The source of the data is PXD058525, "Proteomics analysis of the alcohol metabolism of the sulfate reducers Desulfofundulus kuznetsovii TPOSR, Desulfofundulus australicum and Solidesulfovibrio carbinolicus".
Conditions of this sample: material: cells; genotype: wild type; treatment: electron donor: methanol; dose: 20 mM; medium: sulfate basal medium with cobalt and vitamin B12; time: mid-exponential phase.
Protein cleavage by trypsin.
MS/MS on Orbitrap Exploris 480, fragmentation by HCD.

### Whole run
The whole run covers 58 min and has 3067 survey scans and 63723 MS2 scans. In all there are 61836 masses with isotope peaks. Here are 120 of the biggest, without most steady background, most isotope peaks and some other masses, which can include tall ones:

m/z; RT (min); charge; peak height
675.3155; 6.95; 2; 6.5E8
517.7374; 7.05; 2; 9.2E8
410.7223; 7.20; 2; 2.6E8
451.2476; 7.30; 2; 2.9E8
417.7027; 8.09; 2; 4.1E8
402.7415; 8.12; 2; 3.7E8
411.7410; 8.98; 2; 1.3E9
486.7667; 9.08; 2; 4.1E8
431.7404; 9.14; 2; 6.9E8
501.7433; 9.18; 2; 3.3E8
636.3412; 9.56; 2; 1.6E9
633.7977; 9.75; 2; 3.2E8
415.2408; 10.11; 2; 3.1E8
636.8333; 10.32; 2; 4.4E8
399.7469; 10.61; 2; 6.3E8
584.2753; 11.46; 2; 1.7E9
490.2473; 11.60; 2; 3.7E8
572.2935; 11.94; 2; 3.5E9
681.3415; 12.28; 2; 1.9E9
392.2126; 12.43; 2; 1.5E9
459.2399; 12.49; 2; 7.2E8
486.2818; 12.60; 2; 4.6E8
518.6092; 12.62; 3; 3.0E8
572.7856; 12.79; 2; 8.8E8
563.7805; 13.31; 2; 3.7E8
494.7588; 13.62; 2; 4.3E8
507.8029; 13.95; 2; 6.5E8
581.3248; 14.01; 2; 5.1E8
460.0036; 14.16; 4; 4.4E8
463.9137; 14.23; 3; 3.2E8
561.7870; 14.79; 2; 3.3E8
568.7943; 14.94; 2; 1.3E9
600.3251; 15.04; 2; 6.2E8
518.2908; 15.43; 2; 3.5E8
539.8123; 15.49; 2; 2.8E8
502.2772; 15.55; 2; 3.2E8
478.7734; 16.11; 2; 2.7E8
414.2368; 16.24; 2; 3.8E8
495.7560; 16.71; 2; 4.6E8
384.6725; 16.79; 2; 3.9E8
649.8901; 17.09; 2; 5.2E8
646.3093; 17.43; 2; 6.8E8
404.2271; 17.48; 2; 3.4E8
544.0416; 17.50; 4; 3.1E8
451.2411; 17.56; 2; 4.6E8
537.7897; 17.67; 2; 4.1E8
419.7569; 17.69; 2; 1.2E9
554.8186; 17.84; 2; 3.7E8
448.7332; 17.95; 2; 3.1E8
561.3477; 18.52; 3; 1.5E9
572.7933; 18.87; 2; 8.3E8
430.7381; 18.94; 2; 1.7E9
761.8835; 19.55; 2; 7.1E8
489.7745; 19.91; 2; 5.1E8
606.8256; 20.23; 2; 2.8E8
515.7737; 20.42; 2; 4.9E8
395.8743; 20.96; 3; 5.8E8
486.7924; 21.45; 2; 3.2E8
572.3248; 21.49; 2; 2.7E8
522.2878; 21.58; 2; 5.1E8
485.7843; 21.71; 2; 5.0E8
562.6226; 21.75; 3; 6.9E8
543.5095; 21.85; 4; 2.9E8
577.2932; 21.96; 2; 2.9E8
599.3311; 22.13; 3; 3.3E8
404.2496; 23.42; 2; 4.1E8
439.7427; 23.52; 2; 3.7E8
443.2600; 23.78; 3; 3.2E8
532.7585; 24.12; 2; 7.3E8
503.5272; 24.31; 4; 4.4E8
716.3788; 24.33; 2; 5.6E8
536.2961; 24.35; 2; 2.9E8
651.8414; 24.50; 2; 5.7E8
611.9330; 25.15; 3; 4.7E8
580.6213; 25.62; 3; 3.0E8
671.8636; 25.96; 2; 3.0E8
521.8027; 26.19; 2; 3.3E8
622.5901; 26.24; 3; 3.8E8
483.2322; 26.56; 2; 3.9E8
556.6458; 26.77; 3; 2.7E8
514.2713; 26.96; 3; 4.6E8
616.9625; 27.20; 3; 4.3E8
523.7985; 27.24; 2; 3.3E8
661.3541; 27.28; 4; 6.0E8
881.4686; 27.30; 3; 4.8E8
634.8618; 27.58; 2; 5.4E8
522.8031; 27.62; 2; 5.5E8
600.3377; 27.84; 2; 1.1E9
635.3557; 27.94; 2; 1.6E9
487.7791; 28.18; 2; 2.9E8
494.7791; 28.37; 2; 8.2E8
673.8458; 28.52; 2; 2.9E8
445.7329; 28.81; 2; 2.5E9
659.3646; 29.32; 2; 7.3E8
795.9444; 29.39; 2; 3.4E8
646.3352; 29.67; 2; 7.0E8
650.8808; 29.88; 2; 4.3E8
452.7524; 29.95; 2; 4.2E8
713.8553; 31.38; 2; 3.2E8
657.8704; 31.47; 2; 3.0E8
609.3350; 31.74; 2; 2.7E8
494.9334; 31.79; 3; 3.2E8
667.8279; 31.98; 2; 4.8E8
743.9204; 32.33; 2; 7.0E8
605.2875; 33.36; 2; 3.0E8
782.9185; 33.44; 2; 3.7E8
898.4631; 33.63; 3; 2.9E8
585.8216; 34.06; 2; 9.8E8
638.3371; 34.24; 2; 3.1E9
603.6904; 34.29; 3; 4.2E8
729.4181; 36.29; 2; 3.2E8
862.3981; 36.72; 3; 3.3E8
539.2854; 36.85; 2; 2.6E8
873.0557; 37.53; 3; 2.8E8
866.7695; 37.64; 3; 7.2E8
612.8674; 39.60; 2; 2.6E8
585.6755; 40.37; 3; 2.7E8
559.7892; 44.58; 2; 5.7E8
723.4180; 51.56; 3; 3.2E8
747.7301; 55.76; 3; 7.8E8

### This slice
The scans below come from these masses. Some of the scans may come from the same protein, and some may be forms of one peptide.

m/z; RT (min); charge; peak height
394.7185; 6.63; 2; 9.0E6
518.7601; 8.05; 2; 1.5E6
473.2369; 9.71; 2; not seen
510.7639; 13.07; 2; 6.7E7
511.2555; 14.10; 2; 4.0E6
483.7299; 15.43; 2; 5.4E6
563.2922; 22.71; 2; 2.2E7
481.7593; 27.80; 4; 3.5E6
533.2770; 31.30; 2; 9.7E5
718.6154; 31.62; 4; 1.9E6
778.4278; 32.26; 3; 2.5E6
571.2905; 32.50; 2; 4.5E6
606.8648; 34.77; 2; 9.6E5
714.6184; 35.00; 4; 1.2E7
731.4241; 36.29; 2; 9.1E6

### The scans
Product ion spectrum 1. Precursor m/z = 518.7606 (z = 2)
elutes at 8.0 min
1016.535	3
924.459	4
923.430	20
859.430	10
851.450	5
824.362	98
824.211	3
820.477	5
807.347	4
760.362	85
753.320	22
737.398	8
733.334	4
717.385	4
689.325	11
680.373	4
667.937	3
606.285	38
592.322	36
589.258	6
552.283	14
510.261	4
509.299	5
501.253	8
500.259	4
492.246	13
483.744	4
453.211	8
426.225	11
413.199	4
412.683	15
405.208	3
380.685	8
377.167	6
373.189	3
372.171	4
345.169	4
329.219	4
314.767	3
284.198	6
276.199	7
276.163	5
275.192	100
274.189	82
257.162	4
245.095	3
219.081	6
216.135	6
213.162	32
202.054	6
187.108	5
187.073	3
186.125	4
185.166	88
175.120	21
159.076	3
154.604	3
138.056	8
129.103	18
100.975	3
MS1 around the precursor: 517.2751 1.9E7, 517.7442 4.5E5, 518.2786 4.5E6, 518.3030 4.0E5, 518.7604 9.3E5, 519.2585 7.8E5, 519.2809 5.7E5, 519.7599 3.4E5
Best match: IVAM[Oxidation]NSETR (prob. 99%)
Assignments: 175.120: y(1) | 185.166: a(2) | 213.162: b(2) | 219.081: AM[Oxidation] internal | 276.163: y(2) | 284.198: b(3) | 345.169: y(6)-CH4SO^2 | 377.167: y(6)^2 | 380.685: y(7)-CH4SO^2 | 405.208: y(3) | 412.683: y(7)^2 | 453.211: y(8)-H2O^2 | 492.246: y(4) | 589.258: y(5)-NH3 | 606.285: y(5) | 689.325: y(6)-CH4SO | 753.320: y(6) | 760.362: y(7)-CH4SO | 824.362: y(7) | 859.430: y(8)-CH4SO | 923.430: y(8)

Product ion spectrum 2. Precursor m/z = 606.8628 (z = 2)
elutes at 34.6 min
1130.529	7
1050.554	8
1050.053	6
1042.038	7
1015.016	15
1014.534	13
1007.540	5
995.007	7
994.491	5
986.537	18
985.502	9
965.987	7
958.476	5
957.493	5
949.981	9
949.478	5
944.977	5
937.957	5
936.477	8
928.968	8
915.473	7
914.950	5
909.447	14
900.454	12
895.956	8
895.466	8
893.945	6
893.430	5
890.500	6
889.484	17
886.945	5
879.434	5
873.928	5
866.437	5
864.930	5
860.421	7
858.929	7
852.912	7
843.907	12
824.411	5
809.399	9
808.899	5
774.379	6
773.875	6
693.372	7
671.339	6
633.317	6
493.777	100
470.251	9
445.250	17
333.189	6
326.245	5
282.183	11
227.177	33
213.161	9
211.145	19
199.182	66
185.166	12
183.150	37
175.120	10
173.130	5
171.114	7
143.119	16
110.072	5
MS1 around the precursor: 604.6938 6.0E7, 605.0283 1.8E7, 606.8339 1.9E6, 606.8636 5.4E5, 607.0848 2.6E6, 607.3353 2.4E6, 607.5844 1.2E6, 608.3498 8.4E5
Best match: ILPPVGNFLSR (prob. 90%)
Assignments: 175.120: y(1) | 199.182: a(2) | 227.177: b(2) | 445.250: y(8)^2 | 493.777: y(9)^2 | 693.372: y(6)

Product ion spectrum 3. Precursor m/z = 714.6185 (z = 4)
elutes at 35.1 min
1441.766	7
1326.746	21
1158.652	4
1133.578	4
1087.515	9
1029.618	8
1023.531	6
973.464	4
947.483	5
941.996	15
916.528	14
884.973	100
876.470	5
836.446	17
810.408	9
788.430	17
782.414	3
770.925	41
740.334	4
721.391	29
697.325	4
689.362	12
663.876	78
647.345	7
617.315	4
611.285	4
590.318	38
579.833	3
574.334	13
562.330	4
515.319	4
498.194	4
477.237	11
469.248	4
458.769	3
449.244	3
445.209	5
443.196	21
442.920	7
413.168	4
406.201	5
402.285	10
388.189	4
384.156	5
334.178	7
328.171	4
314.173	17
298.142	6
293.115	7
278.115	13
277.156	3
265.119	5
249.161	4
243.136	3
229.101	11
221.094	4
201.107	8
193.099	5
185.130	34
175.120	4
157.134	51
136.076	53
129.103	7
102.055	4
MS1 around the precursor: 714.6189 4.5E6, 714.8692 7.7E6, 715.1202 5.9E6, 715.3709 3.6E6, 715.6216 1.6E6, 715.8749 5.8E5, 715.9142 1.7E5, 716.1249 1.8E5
Best match: ALEYLGYYNPMVDPAEIKVDGDKVR (prob. 99%)
Assignments: 102.055: imm. E | 136.076: imm. Y | 157.134: a(2) | 175.120: y(1) | 185.130: b(2) | 193.099: GY-CO internal | 201.107: PM-CO internal | 221.094: GY internal | 229.101: PM internal | 243.136: LE internal | 249.161: YL-CO internal | 265.119: EY-CO internal | 277.156: YL internal | 278.115: YN internal | 293.115: EY internal | 298.142: PAE internal | 314.173: b(3) | 328.171: PMV internal | 334.178: YLG internal | 384.156: GYY internal | 388.189: LEY-H2O internal | 402.285: y(3) | 406.201: LEY internal | 413.168: DPAE internal | 442.920: y(12)^3 | 443.196: PMVD internal | 449.244: a(4) | 458.769: y(8)^2 | 477.237: b(4) | 562.330: a(5) | 574.334: y(5) | 579.833: y(10)^2 | 590.318: b(5) | 611.285: PMVDPA internal | 647.345: b(6) | 663.876: y(12)^2 | 689.362: y(6) | 721.391: y(13)^2 | 770.925: y(14)^2 | 782.414: a(7) | 788.430: y(7) | 810.408: b(7) | 836.446: y(15)^2 | 884.973: y(16)^2 | 916.528: y(8) | 941.996: y(17)^2 | 973.464: b(8) | 1023.531: y(18)^2 | 1029.618: y(9) | 1087.515: b(9) | 1133.578: y(20)^2 | 1158.652: y(10) | 1326.746: y(12) | 1441.766: y(13)

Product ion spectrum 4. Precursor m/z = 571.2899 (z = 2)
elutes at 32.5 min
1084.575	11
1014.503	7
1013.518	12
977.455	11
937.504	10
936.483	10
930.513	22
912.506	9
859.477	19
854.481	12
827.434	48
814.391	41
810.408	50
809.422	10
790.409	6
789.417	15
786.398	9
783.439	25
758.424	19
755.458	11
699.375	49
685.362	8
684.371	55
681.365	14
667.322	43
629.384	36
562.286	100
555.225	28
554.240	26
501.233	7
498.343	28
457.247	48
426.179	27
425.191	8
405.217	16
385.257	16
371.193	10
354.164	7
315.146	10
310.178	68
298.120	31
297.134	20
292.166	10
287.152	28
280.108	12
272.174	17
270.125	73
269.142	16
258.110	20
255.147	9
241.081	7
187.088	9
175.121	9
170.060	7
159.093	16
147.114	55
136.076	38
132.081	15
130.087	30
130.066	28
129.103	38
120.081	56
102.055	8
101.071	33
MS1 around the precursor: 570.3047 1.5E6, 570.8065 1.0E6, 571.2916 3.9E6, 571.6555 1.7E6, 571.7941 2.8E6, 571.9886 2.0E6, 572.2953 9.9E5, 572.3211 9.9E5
Best match: QWQELFYK (prob. 99%)
Assignments: 101.071: a(1) | 102.055: imm. E | 120.081: imm. F | 129.103: y(1)-H2O | 130.087: y(1)-NH3 | 136.076: imm. Y | 147.114: y(1) | 159.093: imm. W | 258.110: QE internal | 287.152: a(2) | 292.166: y(2)-H2O | 297.134: b(2)-H2O | 298.120: b(2)-NH3 | 310.178: y(2) | 315.146: b(2) | 371.193: QEL internal | 405.217: y(6)-H2O^2 | 425.191: b(3)-H2O | 426.179: b(3)-NH3 | 457.247: y(3) | 554.240: b(4)-H2O | 555.225: b(4)-NH3 | 562.286: prec-H2O^2 | 667.322: b(5)-H2O | 681.365: y(5)-H2O | 699.375: y(5) | 809.422: y(6)-H2O | 810.408: y(6)-NH3 | 814.391: b(6)-H2O | 827.434: y(6) | 977.455: b(7)-H2O | 1013.518: y(7)
Probable co-eluting peptide: RIGEDIVATEMILPR, 3+, precursor 571.65. Ions: 175.121: y(1) | 272.174: y(2) | 385.257: y(3) | 498.343: y(4) | 629.384: y(5) | 684.371: b(6) | 758.424: y(6) | 783.439: b(7) | 854.481: b(8) | 859.477: y(7) | 930.513: y(8) | 1084.575: b(10)

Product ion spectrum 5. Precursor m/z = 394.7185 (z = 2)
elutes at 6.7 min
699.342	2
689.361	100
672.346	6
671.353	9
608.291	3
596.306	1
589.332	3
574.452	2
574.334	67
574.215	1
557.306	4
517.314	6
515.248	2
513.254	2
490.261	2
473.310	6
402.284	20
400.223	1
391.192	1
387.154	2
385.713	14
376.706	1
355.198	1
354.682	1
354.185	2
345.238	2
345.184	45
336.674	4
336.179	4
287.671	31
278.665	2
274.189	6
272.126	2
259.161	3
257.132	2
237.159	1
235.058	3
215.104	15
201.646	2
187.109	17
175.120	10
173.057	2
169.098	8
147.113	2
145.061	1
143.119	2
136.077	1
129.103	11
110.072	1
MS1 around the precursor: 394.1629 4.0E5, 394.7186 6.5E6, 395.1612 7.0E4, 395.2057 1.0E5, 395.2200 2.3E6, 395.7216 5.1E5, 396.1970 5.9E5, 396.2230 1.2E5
Against scan 3, this peptide measures about 2067.02 Da lighter. The peaks in common include that scan's y(1), y(3), y(5) and y(6).
Best match: VDGDKVR (prob. 99%)
Assignments: 145.061: DG-CO internal | 173.057: DG internal | 175.120: y(1) | 187.109: a(2) | 215.104: b(2) | 259.161: y(4)^2 | 272.126: b(3) | 274.189: y(2) | 278.665: y(5)-H2O^2 | 287.671: y(5)^2 | 336.179: y(6)-H2O^2 | 336.674: y(6)-NH3^2 | 345.184: y(6)^2 | 385.713: prec-H2O^2 | 387.154: b(4) | 400.223: GDKV internal | 402.284: y(3) | 515.248: b(5) | 517.314: y(4) | 557.306: y(5)-NH3 | 574.334: y(5) | 596.306: b(6)-H2O | 671.353: y(6)-H2O | 689.361: y(6)

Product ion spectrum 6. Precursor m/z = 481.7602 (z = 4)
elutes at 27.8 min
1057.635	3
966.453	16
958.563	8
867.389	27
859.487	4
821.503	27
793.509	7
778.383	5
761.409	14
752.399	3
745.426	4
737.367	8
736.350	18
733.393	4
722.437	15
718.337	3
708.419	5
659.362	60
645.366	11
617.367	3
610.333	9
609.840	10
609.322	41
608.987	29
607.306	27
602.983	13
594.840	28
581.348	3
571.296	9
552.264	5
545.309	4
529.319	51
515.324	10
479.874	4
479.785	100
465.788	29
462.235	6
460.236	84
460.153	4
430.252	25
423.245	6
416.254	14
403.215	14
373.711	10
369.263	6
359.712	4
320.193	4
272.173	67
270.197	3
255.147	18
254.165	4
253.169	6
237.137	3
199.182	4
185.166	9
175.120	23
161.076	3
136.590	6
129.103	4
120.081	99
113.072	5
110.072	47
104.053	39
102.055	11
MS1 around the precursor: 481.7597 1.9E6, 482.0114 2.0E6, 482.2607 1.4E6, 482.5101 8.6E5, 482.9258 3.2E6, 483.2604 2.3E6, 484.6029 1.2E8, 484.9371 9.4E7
Best match: VLRPGGQLHVMEFGMPR (prob. 99%)
Assignments: 102.055: imm. E | 104.053: imm. M | 110.072: imm. H | 120.081: imm. F | 136.590: y(2)^2 | 175.120: y(1) | 185.166: a(2) | 237.137: HV internal | 253.169: b(5)-H2O^2 | 255.147: y(2)-NH3 | 272.173: y(2) | 320.193: b(9)^3 | 369.263: b(3) | 403.215: y(3) | 460.236: y(4) | 479.785: b(9)^2 | 529.319: b(10)^2 | 552.264: y(9)^2 | 571.296: y(15)^3 | 594.840: b(11)^2 | 607.306: y(5) | 608.987: y(16)^3 | 609.322: y(16)^3+i | 659.362: b(12)^2 | 708.419: b(7) | 718.337: y(6)-H2O | 736.350: y(6) | 752.399: b(14)-H2O^2 | 761.409: b(14)^2 | 778.383: y(14)^2 | 793.509: a(8) | 821.503: b(8) | 867.389: y(7) | 958.563: b(9) | 966.453: y(8) | 1057.635: b(10)

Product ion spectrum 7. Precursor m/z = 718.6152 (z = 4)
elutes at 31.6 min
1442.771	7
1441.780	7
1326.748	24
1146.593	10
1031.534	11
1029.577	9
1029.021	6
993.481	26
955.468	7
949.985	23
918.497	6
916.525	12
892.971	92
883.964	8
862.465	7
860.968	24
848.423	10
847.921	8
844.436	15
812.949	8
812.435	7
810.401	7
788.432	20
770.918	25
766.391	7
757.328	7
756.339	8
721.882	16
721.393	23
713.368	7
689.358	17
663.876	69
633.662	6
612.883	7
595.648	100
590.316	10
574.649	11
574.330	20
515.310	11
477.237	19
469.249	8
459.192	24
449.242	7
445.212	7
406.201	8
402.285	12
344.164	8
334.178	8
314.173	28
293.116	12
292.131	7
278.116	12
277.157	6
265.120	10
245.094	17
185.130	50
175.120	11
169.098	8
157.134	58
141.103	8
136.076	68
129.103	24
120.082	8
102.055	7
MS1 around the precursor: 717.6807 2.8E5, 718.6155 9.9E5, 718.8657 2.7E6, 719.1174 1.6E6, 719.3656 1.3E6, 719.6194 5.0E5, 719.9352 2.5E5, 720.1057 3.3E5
Against scan 3, this peptide measures about 15.99 Da heavier. The peaks in common include scan 3's y(6), y(7), y(8), y(12), y(12)^2, y(13), y(13)^2 and y(14)^2. Shifted by that mass, divided by the ion's charge: scan 3's y(15)^2 to 844.436, y(16)^2 to 892.971, y(17)^2 to 949.985, y(18)^2 to 1031.534.
Best match: ALEYLGYYNPM[Oxidation]VDPAEIKVDGDKVR (prob. 99%)
Assignments: 102.055: imm. E | 136.076: imm. Y | 141.103: PA-CO internal | 157.134: a(2) | 169.098: PA internal | 175.120: y(1) | 185.130: b(2) | 245.094: PM[Oxidation] internal | 265.120: EY-CO internal | 277.157: YL internal | 278.116: YN internal | 293.116: EY internal | 314.173: b(3) | 334.178: YLG internal | 344.164: PM[Oxidation]V internal | 402.285: y(3) | 406.201: LEY internal | 449.242: a(4) | 459.192: PM[Oxidation]VD internal | 477.237: b(4) | 515.310: y(9)^2 | 574.330: y(5) | 590.316: b(5) | 595.648: y(16)^3 | 633.662: y(17)^3 | 663.876: y(12)^2 | 689.358: y(6) | 721.393: y(13)^2 | 770.918: y(14)^2 | 788.432: y(7) | 810.401: b(7) | 844.436: y(15)^2 | 860.968: y(16)-CH4SO^2 | 883.964: y(16)-H2O^2 | 892.971: y(16)^2 | 916.525: y(8) | 949.985: y(17)^2 | 955.468: b(8)-H2O | 1031.534: y(18)^2 | 1326.748: y(12) | 1441.780: y(13) | 1442.771: y(13)+i

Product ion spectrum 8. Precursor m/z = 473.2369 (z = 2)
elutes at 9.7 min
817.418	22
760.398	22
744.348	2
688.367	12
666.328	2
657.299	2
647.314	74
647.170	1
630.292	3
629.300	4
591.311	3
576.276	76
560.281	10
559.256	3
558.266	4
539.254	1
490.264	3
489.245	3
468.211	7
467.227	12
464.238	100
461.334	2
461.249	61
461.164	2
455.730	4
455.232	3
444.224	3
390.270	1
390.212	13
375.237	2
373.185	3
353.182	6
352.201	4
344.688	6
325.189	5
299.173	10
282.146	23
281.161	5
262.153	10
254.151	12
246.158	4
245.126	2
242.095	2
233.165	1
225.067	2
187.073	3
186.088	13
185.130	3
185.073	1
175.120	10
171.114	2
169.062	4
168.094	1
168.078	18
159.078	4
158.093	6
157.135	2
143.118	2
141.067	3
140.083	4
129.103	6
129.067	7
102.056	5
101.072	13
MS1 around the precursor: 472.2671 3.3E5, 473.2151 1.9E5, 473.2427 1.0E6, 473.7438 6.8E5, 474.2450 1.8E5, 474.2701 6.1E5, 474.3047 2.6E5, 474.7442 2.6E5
Best match: GAEPTDTVR (prob. 99%)
Assignments: 101.072: a(2) | 102.056: imm. E | 129.067: b(2) | 158.093: y(1)-NH3 | 175.120: y(1) | 344.688: y(6)^2 | 375.237: y(3) | 464.238: prec-H2O^2 | 490.264: y(4) | 591.311: y(5) | 688.367: y(6)
Probable co-eluting peptide: QGLADAQSR, 2+, precursor 473.24. Ions: 186.088: b(2) | 262.153: y(2) | 299.173: b(3) | 390.212: y(3) | 461.249: y(4) | 576.276: y(5) | 647.314: y(6) | 760.398: y(7) | 817.418: y(8)

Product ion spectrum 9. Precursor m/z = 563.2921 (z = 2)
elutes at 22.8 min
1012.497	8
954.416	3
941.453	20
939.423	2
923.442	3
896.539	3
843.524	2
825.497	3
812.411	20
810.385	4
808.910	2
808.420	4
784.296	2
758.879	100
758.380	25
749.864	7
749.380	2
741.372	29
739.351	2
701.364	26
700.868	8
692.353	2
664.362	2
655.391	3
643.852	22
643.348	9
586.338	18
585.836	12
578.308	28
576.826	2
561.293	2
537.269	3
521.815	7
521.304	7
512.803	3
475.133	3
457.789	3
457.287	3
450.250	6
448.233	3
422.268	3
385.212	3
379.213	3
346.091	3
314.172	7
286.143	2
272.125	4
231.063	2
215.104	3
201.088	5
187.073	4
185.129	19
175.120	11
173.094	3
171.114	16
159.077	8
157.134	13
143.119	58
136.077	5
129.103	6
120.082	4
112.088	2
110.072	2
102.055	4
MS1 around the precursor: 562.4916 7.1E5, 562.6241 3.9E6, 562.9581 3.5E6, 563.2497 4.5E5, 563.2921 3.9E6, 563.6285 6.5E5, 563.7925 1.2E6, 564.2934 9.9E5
Best match: LAEAYGAAGFR (prob. 99%)
Assignments: 102.055: imm. E | 112.088: imm. R-NH3 | 120.082: imm. F | 136.077: imm. Y | 157.134: a(2) | 175.120: y(1) | 185.129: b(2) | 272.125: AEA internal | 314.172: b(3) | 379.213: y(3) | 385.212: b(4) | 450.250: y(4) | 578.308: y(6) | 741.372: y(7) | 812.411: y(8) | 923.442: y(9)-H2O | 941.453: y(9) | 1012.497: y(10)

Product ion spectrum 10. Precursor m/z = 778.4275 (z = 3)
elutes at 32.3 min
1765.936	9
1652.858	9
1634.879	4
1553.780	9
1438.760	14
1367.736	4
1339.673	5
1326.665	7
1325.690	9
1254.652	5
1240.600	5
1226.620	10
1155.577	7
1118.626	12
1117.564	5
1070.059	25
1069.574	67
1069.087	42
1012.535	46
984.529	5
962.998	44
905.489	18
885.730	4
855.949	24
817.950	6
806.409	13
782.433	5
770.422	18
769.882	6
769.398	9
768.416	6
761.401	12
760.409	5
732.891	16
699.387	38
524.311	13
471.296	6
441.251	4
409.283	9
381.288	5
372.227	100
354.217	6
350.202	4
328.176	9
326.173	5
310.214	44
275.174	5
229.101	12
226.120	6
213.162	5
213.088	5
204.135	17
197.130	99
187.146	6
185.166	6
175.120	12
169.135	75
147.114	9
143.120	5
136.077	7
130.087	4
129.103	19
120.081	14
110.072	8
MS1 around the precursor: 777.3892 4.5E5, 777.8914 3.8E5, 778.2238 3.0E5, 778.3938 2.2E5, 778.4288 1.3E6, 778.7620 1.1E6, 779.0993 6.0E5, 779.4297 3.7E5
Best match: PVIVDVVVDREENVAPMVPAGK (prob. 99%)
Assignments: 129.103: y(1)-H2O | 130.087: y(1)-NH3 | 147.114: y(1) | 169.135: a(2) | 185.166: VI-CO internal | 197.130: b(2) | 204.135: y(2) | 213.162: VI internal | 226.120: PAG internal | 229.101: PM internal | 275.174: y(3) | 310.214: b(3) | 350.202: y(7)^2 | 354.217: y(4)-H2O | 372.227: y(4) | 381.288: a(4) | 409.283: b(4) | 471.296: y(5) | 524.311: b(5) | 699.387: y(7) | 732.891: b(13)^2 | 770.422: y(8) | 782.433: b(14)^2 | 806.409: y(15)^2 | 817.950: b(15)^2 | 855.949: y(16)^2 | 905.489: y(17)^2 | 962.998: y(18)^2 | 1012.535: y(19)^2 | 1069.087: y(20)^2 | 1634.879: b(15)

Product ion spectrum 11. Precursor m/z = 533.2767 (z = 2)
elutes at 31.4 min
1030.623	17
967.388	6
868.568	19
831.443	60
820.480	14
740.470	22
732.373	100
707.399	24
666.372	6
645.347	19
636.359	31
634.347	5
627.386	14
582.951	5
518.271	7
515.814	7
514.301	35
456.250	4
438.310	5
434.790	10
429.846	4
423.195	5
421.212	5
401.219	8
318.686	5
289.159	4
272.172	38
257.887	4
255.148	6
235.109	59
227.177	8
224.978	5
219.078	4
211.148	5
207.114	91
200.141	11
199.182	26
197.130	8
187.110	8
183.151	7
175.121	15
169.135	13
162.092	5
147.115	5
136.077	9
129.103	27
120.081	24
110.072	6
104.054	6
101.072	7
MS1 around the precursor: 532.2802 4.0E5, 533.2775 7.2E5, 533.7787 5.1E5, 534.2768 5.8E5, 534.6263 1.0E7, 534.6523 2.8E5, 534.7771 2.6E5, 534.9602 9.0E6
Best match: SFVSMIEPR (prob. 99%)
Assignments: 104.054: imm. M | 120.081: imm. F | 175.121: y(1) | 187.110: VS internal | 207.114: a(2) | 235.109: b(2) | 255.148: y(2)-NH3 | 272.172: y(2) | 401.219: y(3) | 421.212: b(4) | 514.301: y(4) | 645.347: y(5) | 732.373: y(6) | 831.443: y(7)
Probable co-eluting peptide: IIQVDPLLAPLHNR, 3+, precursor 533.65. Ions: 227.177: b(2) | 636.359: y(5) | 707.399: y(6) | 820.480: y(7) | 1030.623: y(9)

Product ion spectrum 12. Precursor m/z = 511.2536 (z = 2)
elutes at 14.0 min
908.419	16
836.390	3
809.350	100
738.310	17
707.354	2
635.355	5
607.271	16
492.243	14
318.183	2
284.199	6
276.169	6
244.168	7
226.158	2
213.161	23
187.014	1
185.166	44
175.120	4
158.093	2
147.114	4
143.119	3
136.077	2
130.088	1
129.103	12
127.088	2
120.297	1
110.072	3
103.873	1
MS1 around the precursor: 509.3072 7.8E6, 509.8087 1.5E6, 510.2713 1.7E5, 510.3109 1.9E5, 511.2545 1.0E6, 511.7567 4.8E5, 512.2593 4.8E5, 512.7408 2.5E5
Compared with scan 1, this peptide measures about 15.01 Da lighter. The peaks in common include scan 1's b(2), b(3), y(1), y(2) and y(4). Moved by the same mass: scan 1's y(6) to 738.310, y(7) to 809.350, y(8) to 908.419.
Best match: IVAMN[Deamidated]SETR (prob. 99%)
Assignments: 158.093: y(1)-NH3 | 175.120: y(1) | 185.166: a(2) | 213.161: b(2) | 276.169: y(2) | 284.199: b(3) | 492.243: y(4) | 607.271: y(5) | 738.310: y(6) | 809.350: y(7) | 908.419: y(8)

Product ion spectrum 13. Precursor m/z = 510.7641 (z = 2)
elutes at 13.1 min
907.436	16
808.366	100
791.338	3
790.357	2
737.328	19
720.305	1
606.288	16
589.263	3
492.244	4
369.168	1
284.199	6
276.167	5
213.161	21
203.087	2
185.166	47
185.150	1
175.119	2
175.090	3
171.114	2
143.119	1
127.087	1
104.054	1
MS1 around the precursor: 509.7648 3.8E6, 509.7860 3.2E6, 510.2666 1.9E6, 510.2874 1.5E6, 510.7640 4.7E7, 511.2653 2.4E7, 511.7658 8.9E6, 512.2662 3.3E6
Against scan 12, the neutral mass is about 0.98 Da lighter. The peaks in common include scan 12's b(2), b(3), y(1), y(2) and y(4). Moved by the same mass: that scan's y(5) to 606.288, y(6) to 737.328, y(7) to 808.366, y(8) to 907.436.
Best match: IVAMNSETR (prob. 99%)
Assignments: 104.054: imm. M | 143.119: VA-CO internal | 171.114: VA internal | 175.090: AM-CO internal | 175.119: y(1) | 185.166: a(2) | 203.087: AM internal | 213.161: b(2) | 276.167: y(2) | 284.199: b(3) | 369.168: y(6)^2 | 492.244: y(4) | 589.263: y(5)-NH3 | 606.288: y(5) | 720.305: y(6)-NH3 | 737.328: y(6) | 790.357: y(7)-H2O | 791.338: y(7)-NH3 | 808.366: y(7) | 907.436: y(8)

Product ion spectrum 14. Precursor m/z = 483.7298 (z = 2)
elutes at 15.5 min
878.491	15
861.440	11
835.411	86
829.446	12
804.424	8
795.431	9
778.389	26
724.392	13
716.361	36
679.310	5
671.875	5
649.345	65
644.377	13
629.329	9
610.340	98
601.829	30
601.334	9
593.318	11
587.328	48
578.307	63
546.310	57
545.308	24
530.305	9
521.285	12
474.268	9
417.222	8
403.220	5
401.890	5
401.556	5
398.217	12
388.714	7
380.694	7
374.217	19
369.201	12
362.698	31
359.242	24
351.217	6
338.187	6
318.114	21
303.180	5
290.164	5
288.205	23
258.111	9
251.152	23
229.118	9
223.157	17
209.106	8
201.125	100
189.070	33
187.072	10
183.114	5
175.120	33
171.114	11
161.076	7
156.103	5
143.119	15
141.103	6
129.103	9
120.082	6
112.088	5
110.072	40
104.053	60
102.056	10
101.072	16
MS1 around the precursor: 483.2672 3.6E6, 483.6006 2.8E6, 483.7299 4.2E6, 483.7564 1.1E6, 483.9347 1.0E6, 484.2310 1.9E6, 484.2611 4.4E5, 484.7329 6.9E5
Best match: MGEAGFAQR (prob. 99%)
Assignments: 101.072: imm. Q | 102.056: imm. E | 104.053: imm. M | 112.088: imm. R-NH3 | 120.082: imm. F | 161.076: a(2) | 175.120: y(1) | 189.070: b(2) | 258.111: GEA internal | 303.180: y(2) | 318.114: b(3) | 374.217: y(3) | 380.694: y(7)-H2O^2 | 521.285: y(4) | 578.307: y(5) | 649.345: y(6) | 778.389: y(7) | 835.411: y(8)
Probable co-eluting peptide: DIQGRPHVADLAR, 3+, precursor 483.27. Ions: 229.118: b(2) | 359.242: y(3) | 474.268: y(4) | 545.308: y(5) | 644.377: y(6) | 878.491: y(8)

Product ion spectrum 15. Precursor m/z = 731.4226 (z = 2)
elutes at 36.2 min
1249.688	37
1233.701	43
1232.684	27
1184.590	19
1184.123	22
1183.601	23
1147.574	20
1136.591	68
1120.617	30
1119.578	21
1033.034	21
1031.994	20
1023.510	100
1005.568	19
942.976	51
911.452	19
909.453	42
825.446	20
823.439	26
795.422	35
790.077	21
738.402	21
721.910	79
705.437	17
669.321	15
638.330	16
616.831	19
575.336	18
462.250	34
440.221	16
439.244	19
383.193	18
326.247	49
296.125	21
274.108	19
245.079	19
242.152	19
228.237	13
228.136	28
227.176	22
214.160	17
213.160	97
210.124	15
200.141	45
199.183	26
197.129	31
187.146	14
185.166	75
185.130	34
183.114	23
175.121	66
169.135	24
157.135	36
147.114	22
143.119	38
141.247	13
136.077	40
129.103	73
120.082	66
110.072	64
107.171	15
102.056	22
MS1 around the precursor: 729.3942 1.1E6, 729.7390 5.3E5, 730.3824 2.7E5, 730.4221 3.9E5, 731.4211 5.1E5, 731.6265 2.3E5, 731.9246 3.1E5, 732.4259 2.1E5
Best match: IVILNNGYLGMVR (prob. 99%)
Assignments: 136.077: imm. Y | 175.121: y(1) | 185.166: a(2) | 213.160: b(2) | 326.247: b(3) | 462.250: y(4) | 575.336: y(5) | 616.831: y(11)-NH3^2 | 738.402: y(6) | 795.422: y(7) | 909.453: y(8) | 1023.510: y(9) | 1119.578: y(10)-NH3 | 1136.591: y(10) | 1249.688: y(11)

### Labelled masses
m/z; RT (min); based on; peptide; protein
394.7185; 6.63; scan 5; VDGDKVR; rpsP
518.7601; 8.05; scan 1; IVAM[Oxidation]NSETR; rpsP
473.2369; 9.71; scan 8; GAEPTDTVR; rpsP
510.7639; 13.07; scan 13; IVAMNSETR; rpsP
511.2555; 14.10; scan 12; IVAMN[Deamidated]SETR; rpsP
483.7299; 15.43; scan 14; MGEAGFAQR; menG
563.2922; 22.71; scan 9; LAEAYGAAGFR; ilvB
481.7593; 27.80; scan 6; VLRPGGQLHVMEFGMPR; menG
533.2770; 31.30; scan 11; SFVSMIEPR; menG
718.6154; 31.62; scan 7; ALEYLGYYNPM[Oxidation]VDPAEIKVDGDKVR; rpsP
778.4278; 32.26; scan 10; PVIVDVVVDREENVAPMVPAGK; ilvB
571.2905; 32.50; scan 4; QWQELFYK; ilvB
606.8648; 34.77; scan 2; ILPPVGNFLSR; menG
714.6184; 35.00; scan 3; ALEYLGYYNPMVDPAEIKVDGDKVR; rpsP
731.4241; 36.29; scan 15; IVILNNGYLGMVR; ilvB

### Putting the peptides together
- Scans 1, 3, 5, 7, 8, 12 and 13: 4 peptides of Small ribosomal subunit protein bS16 (rpsP, A0A4P6HKZ3, Solidesulfovibrio carbinolicus). These scans cover residues 20-28, 33-57 and 63-71 of its 79 residues.
- Scans 2, 6, 11 and 14: 4 peptides of Demethylmenaquinone methyltransferase (menG, A0A4P6HPX6, Solidesulfovibrio carbinolicus). These scans cover residues 35-43, 137-153, 168-178 and 203-211 of its 229 residues.
- Scans 4, 9, 10 and 15: 4 peptides of Acetolactate synthase (ilvB, A0A4P6HKF5, Solidesulfovibrio carbinolicus). These scans cover residues 466-486, 503-513 and 533-554 of its 562 residues.